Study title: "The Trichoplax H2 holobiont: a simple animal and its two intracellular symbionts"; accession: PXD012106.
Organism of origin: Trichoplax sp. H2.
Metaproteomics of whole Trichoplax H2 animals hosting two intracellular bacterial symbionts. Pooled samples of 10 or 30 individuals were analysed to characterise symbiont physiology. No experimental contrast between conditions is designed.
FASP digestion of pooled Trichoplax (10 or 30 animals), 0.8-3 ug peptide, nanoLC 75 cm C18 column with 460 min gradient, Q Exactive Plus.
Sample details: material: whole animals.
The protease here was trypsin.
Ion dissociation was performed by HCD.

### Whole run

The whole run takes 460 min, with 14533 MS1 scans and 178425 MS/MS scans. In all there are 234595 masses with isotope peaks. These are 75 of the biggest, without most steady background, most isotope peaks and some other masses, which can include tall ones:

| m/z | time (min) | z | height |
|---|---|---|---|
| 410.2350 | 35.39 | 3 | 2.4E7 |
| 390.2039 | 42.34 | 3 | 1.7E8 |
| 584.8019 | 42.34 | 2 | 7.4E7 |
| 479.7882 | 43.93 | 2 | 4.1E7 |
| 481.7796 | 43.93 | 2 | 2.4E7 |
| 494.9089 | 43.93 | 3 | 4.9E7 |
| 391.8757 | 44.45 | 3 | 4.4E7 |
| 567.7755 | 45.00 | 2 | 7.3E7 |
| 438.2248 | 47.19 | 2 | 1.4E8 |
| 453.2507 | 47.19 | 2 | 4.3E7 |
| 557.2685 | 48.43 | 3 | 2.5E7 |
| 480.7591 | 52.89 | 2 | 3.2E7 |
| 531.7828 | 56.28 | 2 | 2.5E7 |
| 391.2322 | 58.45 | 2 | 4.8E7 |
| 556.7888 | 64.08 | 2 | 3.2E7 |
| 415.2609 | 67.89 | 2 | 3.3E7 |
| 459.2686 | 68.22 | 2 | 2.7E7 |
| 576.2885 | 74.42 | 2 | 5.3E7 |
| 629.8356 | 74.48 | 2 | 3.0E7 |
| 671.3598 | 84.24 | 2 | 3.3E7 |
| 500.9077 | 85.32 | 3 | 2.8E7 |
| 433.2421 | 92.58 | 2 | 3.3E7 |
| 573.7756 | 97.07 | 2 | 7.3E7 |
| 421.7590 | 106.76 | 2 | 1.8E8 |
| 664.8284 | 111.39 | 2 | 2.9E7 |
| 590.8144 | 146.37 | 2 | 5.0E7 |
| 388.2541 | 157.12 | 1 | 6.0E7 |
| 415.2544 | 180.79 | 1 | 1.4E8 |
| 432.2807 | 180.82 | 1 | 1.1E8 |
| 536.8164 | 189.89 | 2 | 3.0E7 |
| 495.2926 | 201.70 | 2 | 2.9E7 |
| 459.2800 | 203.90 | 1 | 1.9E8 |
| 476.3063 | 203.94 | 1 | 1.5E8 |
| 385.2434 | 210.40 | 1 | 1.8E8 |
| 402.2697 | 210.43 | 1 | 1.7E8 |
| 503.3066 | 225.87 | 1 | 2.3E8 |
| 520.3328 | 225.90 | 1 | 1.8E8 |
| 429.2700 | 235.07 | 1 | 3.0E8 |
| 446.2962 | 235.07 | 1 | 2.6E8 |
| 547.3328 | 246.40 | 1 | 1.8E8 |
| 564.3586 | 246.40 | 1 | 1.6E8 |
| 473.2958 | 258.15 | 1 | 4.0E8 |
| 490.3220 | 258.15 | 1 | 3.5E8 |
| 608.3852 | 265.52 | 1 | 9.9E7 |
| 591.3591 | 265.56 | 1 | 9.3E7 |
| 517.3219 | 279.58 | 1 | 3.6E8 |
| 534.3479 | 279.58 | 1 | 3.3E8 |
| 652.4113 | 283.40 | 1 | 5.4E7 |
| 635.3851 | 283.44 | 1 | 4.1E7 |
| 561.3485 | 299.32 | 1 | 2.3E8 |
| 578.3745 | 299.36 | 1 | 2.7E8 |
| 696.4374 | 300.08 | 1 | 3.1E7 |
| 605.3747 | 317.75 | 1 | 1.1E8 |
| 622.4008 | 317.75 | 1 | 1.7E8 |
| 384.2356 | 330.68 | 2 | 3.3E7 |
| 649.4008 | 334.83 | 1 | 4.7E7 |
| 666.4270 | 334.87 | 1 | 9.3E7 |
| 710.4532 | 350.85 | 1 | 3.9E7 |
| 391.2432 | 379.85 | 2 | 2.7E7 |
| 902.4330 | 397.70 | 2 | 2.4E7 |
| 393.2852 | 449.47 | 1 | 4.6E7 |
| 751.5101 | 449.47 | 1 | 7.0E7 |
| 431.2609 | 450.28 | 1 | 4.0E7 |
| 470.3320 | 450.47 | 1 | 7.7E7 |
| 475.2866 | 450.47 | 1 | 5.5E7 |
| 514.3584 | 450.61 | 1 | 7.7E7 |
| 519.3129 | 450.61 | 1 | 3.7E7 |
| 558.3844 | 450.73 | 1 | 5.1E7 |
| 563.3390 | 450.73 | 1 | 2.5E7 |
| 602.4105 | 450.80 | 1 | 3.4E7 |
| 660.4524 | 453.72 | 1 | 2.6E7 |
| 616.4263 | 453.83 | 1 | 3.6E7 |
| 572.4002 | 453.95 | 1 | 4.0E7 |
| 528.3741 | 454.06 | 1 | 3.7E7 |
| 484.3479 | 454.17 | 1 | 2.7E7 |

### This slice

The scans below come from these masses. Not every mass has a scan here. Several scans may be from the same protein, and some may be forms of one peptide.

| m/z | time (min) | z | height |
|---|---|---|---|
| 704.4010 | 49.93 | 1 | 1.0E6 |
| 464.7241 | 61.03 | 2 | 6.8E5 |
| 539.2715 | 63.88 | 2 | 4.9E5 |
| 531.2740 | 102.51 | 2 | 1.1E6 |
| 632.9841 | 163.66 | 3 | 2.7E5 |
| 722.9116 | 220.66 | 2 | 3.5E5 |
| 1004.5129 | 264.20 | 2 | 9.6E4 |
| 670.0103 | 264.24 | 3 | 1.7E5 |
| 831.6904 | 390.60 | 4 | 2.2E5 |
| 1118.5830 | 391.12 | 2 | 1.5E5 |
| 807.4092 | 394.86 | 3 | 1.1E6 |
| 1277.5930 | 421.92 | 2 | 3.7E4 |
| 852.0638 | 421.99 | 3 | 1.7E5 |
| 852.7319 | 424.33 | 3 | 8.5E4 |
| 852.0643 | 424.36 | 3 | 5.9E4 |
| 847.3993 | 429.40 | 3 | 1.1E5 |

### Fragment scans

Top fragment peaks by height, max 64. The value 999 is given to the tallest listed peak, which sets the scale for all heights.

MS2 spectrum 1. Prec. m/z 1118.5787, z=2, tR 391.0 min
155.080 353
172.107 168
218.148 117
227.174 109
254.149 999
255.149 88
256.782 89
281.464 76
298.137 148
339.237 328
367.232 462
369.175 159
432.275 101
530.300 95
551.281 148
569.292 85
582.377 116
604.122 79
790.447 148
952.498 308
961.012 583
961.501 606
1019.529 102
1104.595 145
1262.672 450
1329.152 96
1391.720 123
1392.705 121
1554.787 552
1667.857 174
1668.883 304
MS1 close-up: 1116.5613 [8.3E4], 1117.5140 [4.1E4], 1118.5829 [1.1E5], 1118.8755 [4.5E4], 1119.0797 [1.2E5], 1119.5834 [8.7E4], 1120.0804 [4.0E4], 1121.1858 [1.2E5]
Fragment matches: 254.149 int PGV, 961.012 y18 2+, 1554.787 y14, 367.232 int IPGV, 1262.672 y12, 155.080 int PG, 952.498 y18-NH3 2+, 1667.857 y15, 551.281 b6-H2O, 298.137 b3-H2O, 790.447 y7, 1104.595 y10, 1391.720 y13, 218.148 y2, 432.275 y4, 530.300 int PGVIY, 569.292 b6
Sequence: DSIPGVIYEGTSNIMLNTIAK (very likely)
Protein: Short/branched chain specific acyl-CoA dehydrogenase, mitochondrial (TRIADDRAFT_19851, B3RK82, Trichoplax adhaerens)

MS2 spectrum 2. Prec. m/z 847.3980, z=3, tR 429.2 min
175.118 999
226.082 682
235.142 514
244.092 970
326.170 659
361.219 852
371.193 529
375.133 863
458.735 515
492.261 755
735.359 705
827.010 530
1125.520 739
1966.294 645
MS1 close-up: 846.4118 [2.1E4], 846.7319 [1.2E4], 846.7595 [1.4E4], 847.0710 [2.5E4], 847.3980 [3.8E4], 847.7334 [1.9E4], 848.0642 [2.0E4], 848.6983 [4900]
Fragment matches: 175.118 y1, 244.092 b2, 375.133 b3, 361.219 y3, 492.261 y4, 1125.520 y9, 735.359 y6, 226.082 b2-H2O, 371.193 int IQE
Sequence: NEMVPMDLIQELFDQGWMSVR as its M+2 isotope (very likely); NEMVPMDLIQ[Deamidated]ELFDQGWMSVR as its M+1 isotope (long shot)
Protein: Short/branched chain specific acyl-CoA dehydrogenase, mitochondrial (TRIADDRAFT_19851, B3RK82, Trichoplax adhaerens)

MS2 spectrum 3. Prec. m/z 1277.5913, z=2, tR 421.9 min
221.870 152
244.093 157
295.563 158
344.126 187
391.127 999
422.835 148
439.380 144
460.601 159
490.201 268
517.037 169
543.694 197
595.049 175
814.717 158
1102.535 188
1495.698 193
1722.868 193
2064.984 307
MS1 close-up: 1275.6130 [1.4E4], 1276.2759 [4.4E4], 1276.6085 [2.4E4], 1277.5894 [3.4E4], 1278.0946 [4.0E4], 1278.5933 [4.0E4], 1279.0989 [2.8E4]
Fragment matches: 391.127 b3, 2064.984 y17, 490.201 b4, 1495.698 y12, 344.126 int PMD, 244.093 b2
Sequence: NEM[Oxidation]VPMDLIQELFDQGWMSVR (toss-up)
Protein: Short/branched chain specific acyl-CoA dehydrogenase, mitochondrial (TRIADDRAFT_19851, B3RK82, Trichoplax adhaerens), if the peptide is right

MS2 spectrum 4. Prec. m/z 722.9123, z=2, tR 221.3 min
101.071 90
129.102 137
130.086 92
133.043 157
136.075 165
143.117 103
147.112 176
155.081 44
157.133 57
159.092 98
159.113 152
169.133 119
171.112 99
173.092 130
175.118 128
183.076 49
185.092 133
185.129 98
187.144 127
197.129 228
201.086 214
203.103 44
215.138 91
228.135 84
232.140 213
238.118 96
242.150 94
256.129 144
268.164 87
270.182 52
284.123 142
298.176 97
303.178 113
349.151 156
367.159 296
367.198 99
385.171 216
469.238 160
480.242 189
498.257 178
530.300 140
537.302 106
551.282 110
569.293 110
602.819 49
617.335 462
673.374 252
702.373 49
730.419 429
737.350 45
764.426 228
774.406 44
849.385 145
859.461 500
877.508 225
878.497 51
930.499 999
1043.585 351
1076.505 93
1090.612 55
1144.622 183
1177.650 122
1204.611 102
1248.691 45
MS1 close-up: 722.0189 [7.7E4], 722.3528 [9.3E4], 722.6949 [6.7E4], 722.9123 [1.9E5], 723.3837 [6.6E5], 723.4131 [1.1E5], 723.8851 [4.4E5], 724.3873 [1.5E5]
Fragment matches: 673.374 y14 2+, 764.426 y8, 197.129 b2, 877.508 y9, 147.112 y1, 136.075 immonium Y, 469.238 b5, 256.129 int PAS, 129.102 y1-H2O, 1177.650 y12, 169.133 a2, 551.282 b6-NH3, 537.302 y5, 367.198 y3, 238.118 int PAS-H2O, 130.086 y1-NH3, 268.164 b3, 228.135 int IGG, 1090.612 y11, 270.182 int VIG, 1248.691 y13
Sequence: VPASNVIGGIGLGYK (near certain)
Protein: Short/branched chain specific acyl-CoA dehydrogenase, mitochondrial (TRIADDRAFT_19851, B3RK82, Trichoplax adhaerens)
Probably co-isolated: EATTLAEISNLAGR, 2+, precursor 723.38. Ions: 175.118 y1, 201.086 b2, 232.140 y2, 303.178 y3, 530.300 y5, 617.335 y6, 730.419 y7, 859.461 y8, 930.499 y9, 1043.585 y10, 1144.622 y11

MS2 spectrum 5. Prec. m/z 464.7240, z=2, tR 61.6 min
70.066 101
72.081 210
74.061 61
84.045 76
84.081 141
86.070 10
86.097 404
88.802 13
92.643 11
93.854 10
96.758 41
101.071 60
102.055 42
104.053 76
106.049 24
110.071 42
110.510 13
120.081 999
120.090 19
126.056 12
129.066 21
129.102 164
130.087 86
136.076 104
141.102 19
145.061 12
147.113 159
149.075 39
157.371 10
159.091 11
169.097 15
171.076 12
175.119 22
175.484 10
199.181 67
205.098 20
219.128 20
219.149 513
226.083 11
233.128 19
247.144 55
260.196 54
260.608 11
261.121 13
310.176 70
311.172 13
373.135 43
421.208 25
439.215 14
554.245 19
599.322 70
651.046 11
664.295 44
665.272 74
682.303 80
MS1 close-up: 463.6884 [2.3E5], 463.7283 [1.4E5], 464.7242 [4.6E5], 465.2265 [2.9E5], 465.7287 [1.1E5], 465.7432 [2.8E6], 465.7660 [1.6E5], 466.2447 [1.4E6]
Fragment matches: 120.081 immonium F, 219.149 a2, 72.081 immonium V, 129.102 y1-H2O, 147.113 y1, 84.081 immonium K-NH3, 136.076 immonium Y, 130.087 y1-NH3, 682.303 y5, 84.045 immonium E-H2O, 665.272 y5-NH3, 310.176 y2, 101.071 immonium Q, 247.144 b2, 664.295 y5-H2O, 373.135 int QDE, 102.055 immonium E, 421.208 y3-H2O, 554.245 y4, 439.215 y3
Sequence: FVQDEYK (near certain)
Protein: Short/branched chain specific acyl-CoA dehydrogenase, mitochondrial (TRIADDRAFT_19851, B3RK82, Trichoplax adhaerens)

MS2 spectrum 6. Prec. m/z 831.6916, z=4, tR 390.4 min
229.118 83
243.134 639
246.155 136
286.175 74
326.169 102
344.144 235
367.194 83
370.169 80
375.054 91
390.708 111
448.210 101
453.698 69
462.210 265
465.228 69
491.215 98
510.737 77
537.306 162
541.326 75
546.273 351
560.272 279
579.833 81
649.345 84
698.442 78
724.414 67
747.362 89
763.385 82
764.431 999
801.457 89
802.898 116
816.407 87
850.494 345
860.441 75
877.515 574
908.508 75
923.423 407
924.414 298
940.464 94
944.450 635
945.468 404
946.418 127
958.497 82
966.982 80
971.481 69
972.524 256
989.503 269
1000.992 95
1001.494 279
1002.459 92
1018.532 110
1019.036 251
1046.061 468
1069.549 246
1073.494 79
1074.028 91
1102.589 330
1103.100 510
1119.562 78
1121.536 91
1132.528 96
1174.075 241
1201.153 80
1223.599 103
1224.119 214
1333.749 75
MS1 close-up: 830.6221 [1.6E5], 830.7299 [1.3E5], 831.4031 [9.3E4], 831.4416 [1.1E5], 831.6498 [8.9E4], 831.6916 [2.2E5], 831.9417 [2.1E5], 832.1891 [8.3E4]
Fragment matches: 764.431 y8, 877.515 y9, 1103.100 y21 2+ isotope, 1046.061 y20 2+, 923.423 b9, 850.494 y17 2+, 1102.589 y21 2+, 560.272 b11 2+, 989.503 b18 2+, 462.210 b9 2+, 972.524 y19 2+, 1174.075 b22 2+, 344.144 int EDV, 537.306 y5, 1223.599 b23 2+, 491.215 int FEDV, 1002.459 b10-H2O, 649.345 b7, 367.194 y3, 763.385 b8, 370.169 int PASN, 510.737 b10 2+, 453.698 b9-NH3 2+
Sequence: LGQHAAANC[Carbamidomethyl]PVIFEDVRVPASNVIGGIGLGYK as its M+1 isotope (very likely)
Protein: Short/branched chain specific acyl-CoA dehydrogenase, mitochondrial (TRIADDRAFT_19851, B3RK82, Trichoplax adhaerens)

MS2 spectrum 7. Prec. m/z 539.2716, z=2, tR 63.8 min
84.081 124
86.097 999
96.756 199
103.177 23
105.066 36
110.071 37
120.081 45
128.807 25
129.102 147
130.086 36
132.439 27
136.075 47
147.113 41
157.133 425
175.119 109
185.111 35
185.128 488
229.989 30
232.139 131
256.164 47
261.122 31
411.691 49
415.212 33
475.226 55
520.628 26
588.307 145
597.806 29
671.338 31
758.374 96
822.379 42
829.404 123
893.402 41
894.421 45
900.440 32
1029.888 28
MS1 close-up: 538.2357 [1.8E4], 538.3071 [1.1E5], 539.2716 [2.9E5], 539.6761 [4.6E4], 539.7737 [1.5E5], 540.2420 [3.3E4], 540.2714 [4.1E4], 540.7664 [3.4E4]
Fragment matches: 86.097 immonium L/I, 185.128 b2, 157.133 a2, 588.307 y5, 232.139 y2, 175.119 y1, 758.374 y7-CH4SO, 475.226 y4, 411.691 y7 2+, 256.164 b3, 822.379 y7, 893.402 y8
Sequence: IAASM[Oxidation]LNEGR (near certain)
Protein: Short/branched chain specific acyl-CoA dehydrogenase, mitochondrial (TRIADDRAFT_19851, B3RK82, Trichoplax adhaerens)

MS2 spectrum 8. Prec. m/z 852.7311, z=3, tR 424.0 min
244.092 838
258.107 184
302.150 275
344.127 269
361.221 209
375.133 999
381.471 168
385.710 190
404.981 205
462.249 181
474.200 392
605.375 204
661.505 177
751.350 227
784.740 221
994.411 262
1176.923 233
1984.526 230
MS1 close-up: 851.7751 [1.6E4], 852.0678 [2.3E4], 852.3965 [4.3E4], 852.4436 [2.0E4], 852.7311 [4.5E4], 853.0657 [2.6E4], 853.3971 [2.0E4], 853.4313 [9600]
Fragment matches: 375.133 b3, 244.092 b2, 474.200 b4, 344.127 int PMD, 751.350 y6, 361.221 y3, 258.107 int QE
Sequence: NEMVPMDLIQELFDQGWM[Oxidation]SVR as its M+2 isotope (likely)
Protein: Short/branched chain specific acyl-CoA dehydrogenase, mitochondrial (TRIADDRAFT_19851, B3RK82, Trichoplax adhaerens), if the peptide is right

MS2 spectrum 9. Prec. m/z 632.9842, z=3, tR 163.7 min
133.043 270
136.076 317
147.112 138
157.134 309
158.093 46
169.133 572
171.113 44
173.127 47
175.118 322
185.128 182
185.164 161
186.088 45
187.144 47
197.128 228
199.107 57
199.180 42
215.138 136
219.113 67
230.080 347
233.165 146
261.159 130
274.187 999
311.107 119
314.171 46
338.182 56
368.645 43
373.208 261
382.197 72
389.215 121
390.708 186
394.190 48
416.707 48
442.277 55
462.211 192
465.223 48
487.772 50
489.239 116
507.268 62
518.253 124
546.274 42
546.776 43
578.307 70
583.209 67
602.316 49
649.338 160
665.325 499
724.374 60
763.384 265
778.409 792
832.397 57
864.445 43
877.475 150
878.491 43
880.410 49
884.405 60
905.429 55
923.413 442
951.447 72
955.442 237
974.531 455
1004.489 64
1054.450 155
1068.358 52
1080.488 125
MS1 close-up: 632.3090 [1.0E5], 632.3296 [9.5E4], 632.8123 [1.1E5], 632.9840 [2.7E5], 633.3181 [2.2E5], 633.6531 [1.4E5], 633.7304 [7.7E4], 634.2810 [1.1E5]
Fragment matches: 274.187 y2, 778.409 y6, 169.133 int PV-CO, 665.325 y5, 974.531 y8, 923.413 b9, 175.118 y1, 133.043 immonium C(cam), 763.384 b8, 197.128 int PV, 462.211 b9 2+, 649.338 b7, 877.475 y7, 233.165 int IF-CO, 261.159 int IF, 518.253 y4, 389.215 y3, 382.197 b8 2+, 578.307 b6, 507.268 b5, 487.772 y8 2+, 158.093 y1-NH3, 186.088 int GQ, 171.113 b2
Sequence: LGQHAAANC[Carbamidomethyl]PVIFEDVR (near certain)
Protein: Short/branched chain specific acyl-CoA dehydrogenase, mitochondrial (TRIADDRAFT_19851, B3RK82, Trichoplax adhaerens)

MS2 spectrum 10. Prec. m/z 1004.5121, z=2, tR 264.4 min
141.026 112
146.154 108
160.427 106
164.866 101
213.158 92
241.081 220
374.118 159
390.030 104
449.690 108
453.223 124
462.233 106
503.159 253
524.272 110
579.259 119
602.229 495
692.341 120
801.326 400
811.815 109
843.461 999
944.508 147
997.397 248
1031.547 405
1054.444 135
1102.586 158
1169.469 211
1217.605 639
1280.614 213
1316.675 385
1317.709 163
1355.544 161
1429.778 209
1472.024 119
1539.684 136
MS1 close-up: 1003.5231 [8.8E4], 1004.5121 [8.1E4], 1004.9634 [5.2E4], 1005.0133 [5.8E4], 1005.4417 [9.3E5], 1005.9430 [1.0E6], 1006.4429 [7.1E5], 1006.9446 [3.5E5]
Fragment matches: 843.461 y8, 1217.605 y12, 1031.547 y10, 1316.675 y13, 1429.778 y14, 1102.586 y11, 944.508 y9, 692.341 b6, 579.259 b5, 213.158 int IV
Sequence: GITC[Carbamidomethyl]FIVDASTPGVTVSQR (very likely)
Protein: Short/branched chain specific acyl-CoA dehydrogenase, mitochondrial (TRIADDRAFT_19851, B3RK82, Trichoplax adhaerens)

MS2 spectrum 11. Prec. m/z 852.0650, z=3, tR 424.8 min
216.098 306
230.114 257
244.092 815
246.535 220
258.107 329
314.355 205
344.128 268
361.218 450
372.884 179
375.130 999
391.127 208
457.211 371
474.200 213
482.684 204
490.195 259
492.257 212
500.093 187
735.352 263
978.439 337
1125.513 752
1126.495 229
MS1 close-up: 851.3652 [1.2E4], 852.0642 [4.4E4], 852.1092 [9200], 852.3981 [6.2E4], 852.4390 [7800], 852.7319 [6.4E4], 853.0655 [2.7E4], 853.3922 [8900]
Fragment matches: 375.130 b3, 244.092 b2, 1125.513 y9, 361.218 y3, 457.211 int EMVP, 978.439 y8, 258.107 int QE, 216.098 a2, 735.352 y6, 230.114 int QE-CO, 474.200 b4, 492.257 y4
Sequence: NEMVPM[Oxidation]DLIQELFDQGWMSVR (likely); NEM[Oxidation]VPMDLIQELFDQGWMSVR (long shot)
Protein: Short/branched chain specific acyl-CoA dehydrogenase, mitochondrial (TRIADDRAFT_19851, B3RK82, Trichoplax adhaerens)

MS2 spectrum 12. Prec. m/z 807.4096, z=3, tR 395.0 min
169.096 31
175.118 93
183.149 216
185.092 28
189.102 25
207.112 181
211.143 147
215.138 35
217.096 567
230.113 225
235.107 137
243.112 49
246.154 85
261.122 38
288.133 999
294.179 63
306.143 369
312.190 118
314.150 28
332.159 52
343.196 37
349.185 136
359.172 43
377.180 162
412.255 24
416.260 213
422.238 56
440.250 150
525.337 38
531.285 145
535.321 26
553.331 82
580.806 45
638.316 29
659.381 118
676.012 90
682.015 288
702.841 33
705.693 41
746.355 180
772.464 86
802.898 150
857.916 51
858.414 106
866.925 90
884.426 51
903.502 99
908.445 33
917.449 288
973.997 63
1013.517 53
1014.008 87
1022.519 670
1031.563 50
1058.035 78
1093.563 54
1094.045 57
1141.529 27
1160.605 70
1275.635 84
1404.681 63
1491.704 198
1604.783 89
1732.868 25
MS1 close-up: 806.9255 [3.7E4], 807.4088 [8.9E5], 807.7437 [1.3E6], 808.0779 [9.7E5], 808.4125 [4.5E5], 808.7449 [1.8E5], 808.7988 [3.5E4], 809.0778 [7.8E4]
Fragment matches: 288.133 b3-H2O, 1022.519 y18 2+, 217.096 b2-H2O, 306.143 b3, 917.449 y16 2+, 230.113 int TQ, 183.149 int PL-CO, 416.260 y4, 1491.704 y13, 207.112 a2, 746.355 y13 2+, 377.180 b4, 802.898 y14 2+, 440.250 int PLTQ, 211.143 int PL, 531.285 y5, 235.107 b2, 349.185 a4, 312.190 int PLT, 659.381 y6, 858.414 y15-NH3 2+, 903.502 y8, 175.118 y1, 866.925 y15 2+, 1604.783 y14, 1014.008 y18-NH3 2+, 772.464 y7, 246.154 y2, 1275.635 y11, 553.331 int PLTQL, 1058.035 y19 2+, 1160.605 y10, 1404.681 y12, 973.997 y17 2+, 294.179 int PLT-H2O, 1093.563 y20 2+, 1013.517 y18-H2O 2+, 857.916 y15-H2O 2+, 1031.563 y9, 580.806 y10 2+, 359.172 b4-H2O, 705.693 y19 3+, 343.196 int LTQ, 215.138 int LT, 702.841 y12 2+, 908.445 y16-H2O 2+, 169.096 int AP, 638.316 y11 2+
Sequence: FSAAPLTQLSEDEQMLKDAVAR (near certain)
Protein: Short/branched chain specific acyl-CoA dehydrogenase, mitochondrial (TRIADDRAFT_19851, B3RK82, Trichoplax adhaerens)

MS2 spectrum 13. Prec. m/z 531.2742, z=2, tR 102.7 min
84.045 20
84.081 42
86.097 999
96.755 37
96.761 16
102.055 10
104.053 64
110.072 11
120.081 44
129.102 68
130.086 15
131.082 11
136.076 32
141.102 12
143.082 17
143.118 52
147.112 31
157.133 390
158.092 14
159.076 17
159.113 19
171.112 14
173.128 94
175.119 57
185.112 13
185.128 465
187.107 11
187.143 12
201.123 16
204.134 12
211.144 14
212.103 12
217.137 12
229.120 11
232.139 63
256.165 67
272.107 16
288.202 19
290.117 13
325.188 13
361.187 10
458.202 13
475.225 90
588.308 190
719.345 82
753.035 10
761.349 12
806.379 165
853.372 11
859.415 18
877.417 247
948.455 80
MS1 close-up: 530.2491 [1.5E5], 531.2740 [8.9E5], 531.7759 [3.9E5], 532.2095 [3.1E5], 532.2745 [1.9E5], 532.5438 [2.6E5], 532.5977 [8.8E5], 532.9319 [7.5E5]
Against scan 7, the neutral mass is about 15.99 Da lighter. The peaks in common include scan 7's b2, b3, y1, y2, y4 and y5. Shifted by that mass: that scan's y7 to 806.379, y8 to 877.417.
Fragment matches: 86.097 immonium L/I, 185.128 b2, 157.133 a2, 877.417 y8, 588.308 y5, 806.379 y7, 475.225 y4, 719.345 y6, 948.455 y9, 256.165 b3, 104.053 immonium M, 232.139 y2, 175.119 y1, 84.045 immonium E-H2O, 859.415 y8-H2O, 159.076 int AS, 143.082 int AA, 272.107 int ASM-H2O, 158.092 y1-NH3, 325.188 b4-H2O, 458.202 y4-NH3, 290.117 int ASM, 131.082 int AS-CO, 102.055 immonium E
Sequence: IAASMLNEGR (near certain)
Protein: Short/branched chain specific acyl-CoA dehydrogenase, mitochondrial (TRIADDRAFT_19851, B3RK82, Trichoplax adhaerens)

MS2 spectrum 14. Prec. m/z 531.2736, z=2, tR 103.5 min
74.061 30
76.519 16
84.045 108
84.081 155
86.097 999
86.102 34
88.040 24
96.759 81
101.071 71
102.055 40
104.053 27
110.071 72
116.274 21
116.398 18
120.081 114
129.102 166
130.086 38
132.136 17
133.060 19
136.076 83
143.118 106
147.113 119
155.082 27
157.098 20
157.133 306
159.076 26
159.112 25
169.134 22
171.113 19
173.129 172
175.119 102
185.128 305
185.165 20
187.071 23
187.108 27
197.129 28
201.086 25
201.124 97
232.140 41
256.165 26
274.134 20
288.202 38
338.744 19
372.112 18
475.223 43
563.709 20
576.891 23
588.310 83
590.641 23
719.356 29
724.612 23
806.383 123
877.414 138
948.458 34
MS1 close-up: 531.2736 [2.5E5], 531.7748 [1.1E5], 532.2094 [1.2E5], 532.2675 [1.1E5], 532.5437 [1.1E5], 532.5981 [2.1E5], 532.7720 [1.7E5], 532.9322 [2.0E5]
Same precursor as scan 13. Shared peaks include that scan's y1, y2, y4, y5, y6, y7, y8 and y9.
Fragment matches: 86.097 immonium L/I, 157.133 a2, 185.128 b2, 877.414 y8, 806.383 y7, 84.045 immonium E-H2O, 175.119 y1, 588.310 y5, 475.223 y4, 232.140 y2, 102.055 immonium E, 948.458 y9, 719.356 y6, 104.053 immonium M, 159.076 int AS, 256.165 b3, 187.071 int EG
Sequence: IAASMLNEGR (near certain)
Protein: Short/branched chain specific acyl-CoA dehydrogenase, mitochondrial (TRIADDRAFT_19851, B3RK82, Trichoplax adhaerens)

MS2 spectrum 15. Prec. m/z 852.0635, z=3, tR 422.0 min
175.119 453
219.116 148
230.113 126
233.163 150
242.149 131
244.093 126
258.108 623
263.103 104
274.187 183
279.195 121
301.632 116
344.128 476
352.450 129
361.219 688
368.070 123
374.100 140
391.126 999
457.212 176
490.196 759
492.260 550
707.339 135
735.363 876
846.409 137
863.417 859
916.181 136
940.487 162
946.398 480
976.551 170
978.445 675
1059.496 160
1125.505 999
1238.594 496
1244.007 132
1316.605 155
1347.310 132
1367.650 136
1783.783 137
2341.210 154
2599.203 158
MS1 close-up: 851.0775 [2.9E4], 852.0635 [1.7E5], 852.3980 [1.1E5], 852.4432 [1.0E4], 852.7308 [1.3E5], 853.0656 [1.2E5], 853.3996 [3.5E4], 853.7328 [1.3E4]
Fragment matches: 391.126 b3, 1125.505 y9, 735.363 y6, 863.417 y7, 490.196 b4, 361.219 y3, 978.445 y8, 258.108 int QE, 492.260 y4, 1238.594 y10, 946.398 b8, 344.128 int PMD, 175.119 y1, 274.187 y2, 457.212 int PMDL, 1059.496 b9, 374.100 b3-NH3, 1367.650 y11, 242.149 int IQ, 230.113 int QE-CO, 244.093 b2, 263.103 int FD
Sequence: NEM[Oxidation]VPMDLIQELFDQGWMSVR (near certain)
Protein: Short/branched chain specific acyl-CoA dehydrogenase, mitochondrial (TRIADDRAFT_19851, B3RK82, Trichoplax adhaerens)

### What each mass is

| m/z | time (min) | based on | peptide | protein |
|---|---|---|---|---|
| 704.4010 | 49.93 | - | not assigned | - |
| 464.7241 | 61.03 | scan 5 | FVQDEYK | Short/branched chain specific acyl-CoA dehydrogenase, mitochondrial (B3RK82) |
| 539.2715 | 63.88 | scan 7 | IAASM[Oxidation]LNEGR | Short/branched chain specific acyl-CoA dehydrogenase, mitochondrial (B3RK82) |
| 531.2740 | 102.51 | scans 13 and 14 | IAASMLNEGR | Short/branched chain specific acyl-CoA dehydrogenase, mitochondrial (B3RK82) |
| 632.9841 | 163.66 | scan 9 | LGQHAAANC[Carbamidomethyl]PVIFEDVR | Short/branched chain specific acyl-CoA dehydrogenase, mitochondrial (B3RK82) |
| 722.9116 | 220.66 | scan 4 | VPASNVIGGIGLGYK | Short/branched chain specific acyl-CoA dehydrogenase, mitochondrial (B3RK82) |
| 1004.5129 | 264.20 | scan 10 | GITC[Carbamidomethyl]FIVDASTPGVTVSQR | Short/branched chain specific acyl-CoA dehydrogenase, mitochondrial (B3RK82) |
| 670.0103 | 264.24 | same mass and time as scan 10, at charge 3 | GITC[Carbamidomethyl]FIVDASTPGVTVSQR | Short/branched chain specific acyl-CoA dehydrogenase, mitochondrial (B3RK82) |
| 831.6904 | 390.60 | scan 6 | LGQHAAANC[Carbamidomethyl]PVIFEDVRVPASNVIGGIGLGYK as its M+1 isotope | Short/branched chain specific acyl-CoA dehydrogenase, mitochondrial (B3RK82) |
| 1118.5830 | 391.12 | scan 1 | DSIPGVIYEGTSNIMLNTIAK | Short/branched chain specific acyl-CoA dehydrogenase, mitochondrial (B3RK82) |
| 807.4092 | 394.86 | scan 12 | FSAAPLTQLSEDEQMLKDAVAR | Short/branched chain specific acyl-CoA dehydrogenase, mitochondrial (B3RK82) |
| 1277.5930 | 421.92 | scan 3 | NEM[Oxidation]VPMDLIQELFDQGWMSVR (uncertain) | Short/branched chain specific acyl-CoA dehydrogenase, mitochondrial (B3RK82), if the peptide is right |
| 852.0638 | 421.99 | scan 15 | NEM[Oxidation]VPMDLIQELFDQGWMSVR | Short/branched chain specific acyl-CoA dehydrogenase, mitochondrial (B3RK82) |
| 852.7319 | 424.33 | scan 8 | NEMVPMDLIQELFDQGWM[Oxidation]SVR as its M+2 isotope (uncertain) | Short/branched chain specific acyl-CoA dehydrogenase, mitochondrial (B3RK82), if the peptide is right |
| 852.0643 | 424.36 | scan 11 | NEMVPM[Oxidation]DLIQELFDQGWMSVR (site uncertain) | Short/branched chain specific acyl-CoA dehydrogenase, mitochondrial (B3RK82) |
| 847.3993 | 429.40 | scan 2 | NEMVPMDLIQELFDQGWMSVR as its M+2 isotope | Short/branched chain specific acyl-CoA dehydrogenase, mitochondrial (B3RK82) |

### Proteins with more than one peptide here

- Scans 1, 2, 4, 5, 6, 7, 9, 10, 11, 12, 13, 14 and 15: 9 peptides of Short/branched chain specific acyl-CoA dehydrogenase, mitochondrial (TRIADDRAFT_19851, B3RK82, Trichoplax adhaerens). These scans cover residues 8-29, 45-65, 190-208, 212-253 and 365-392 of its 392 residues. Scans 3 and 8 may belong here too.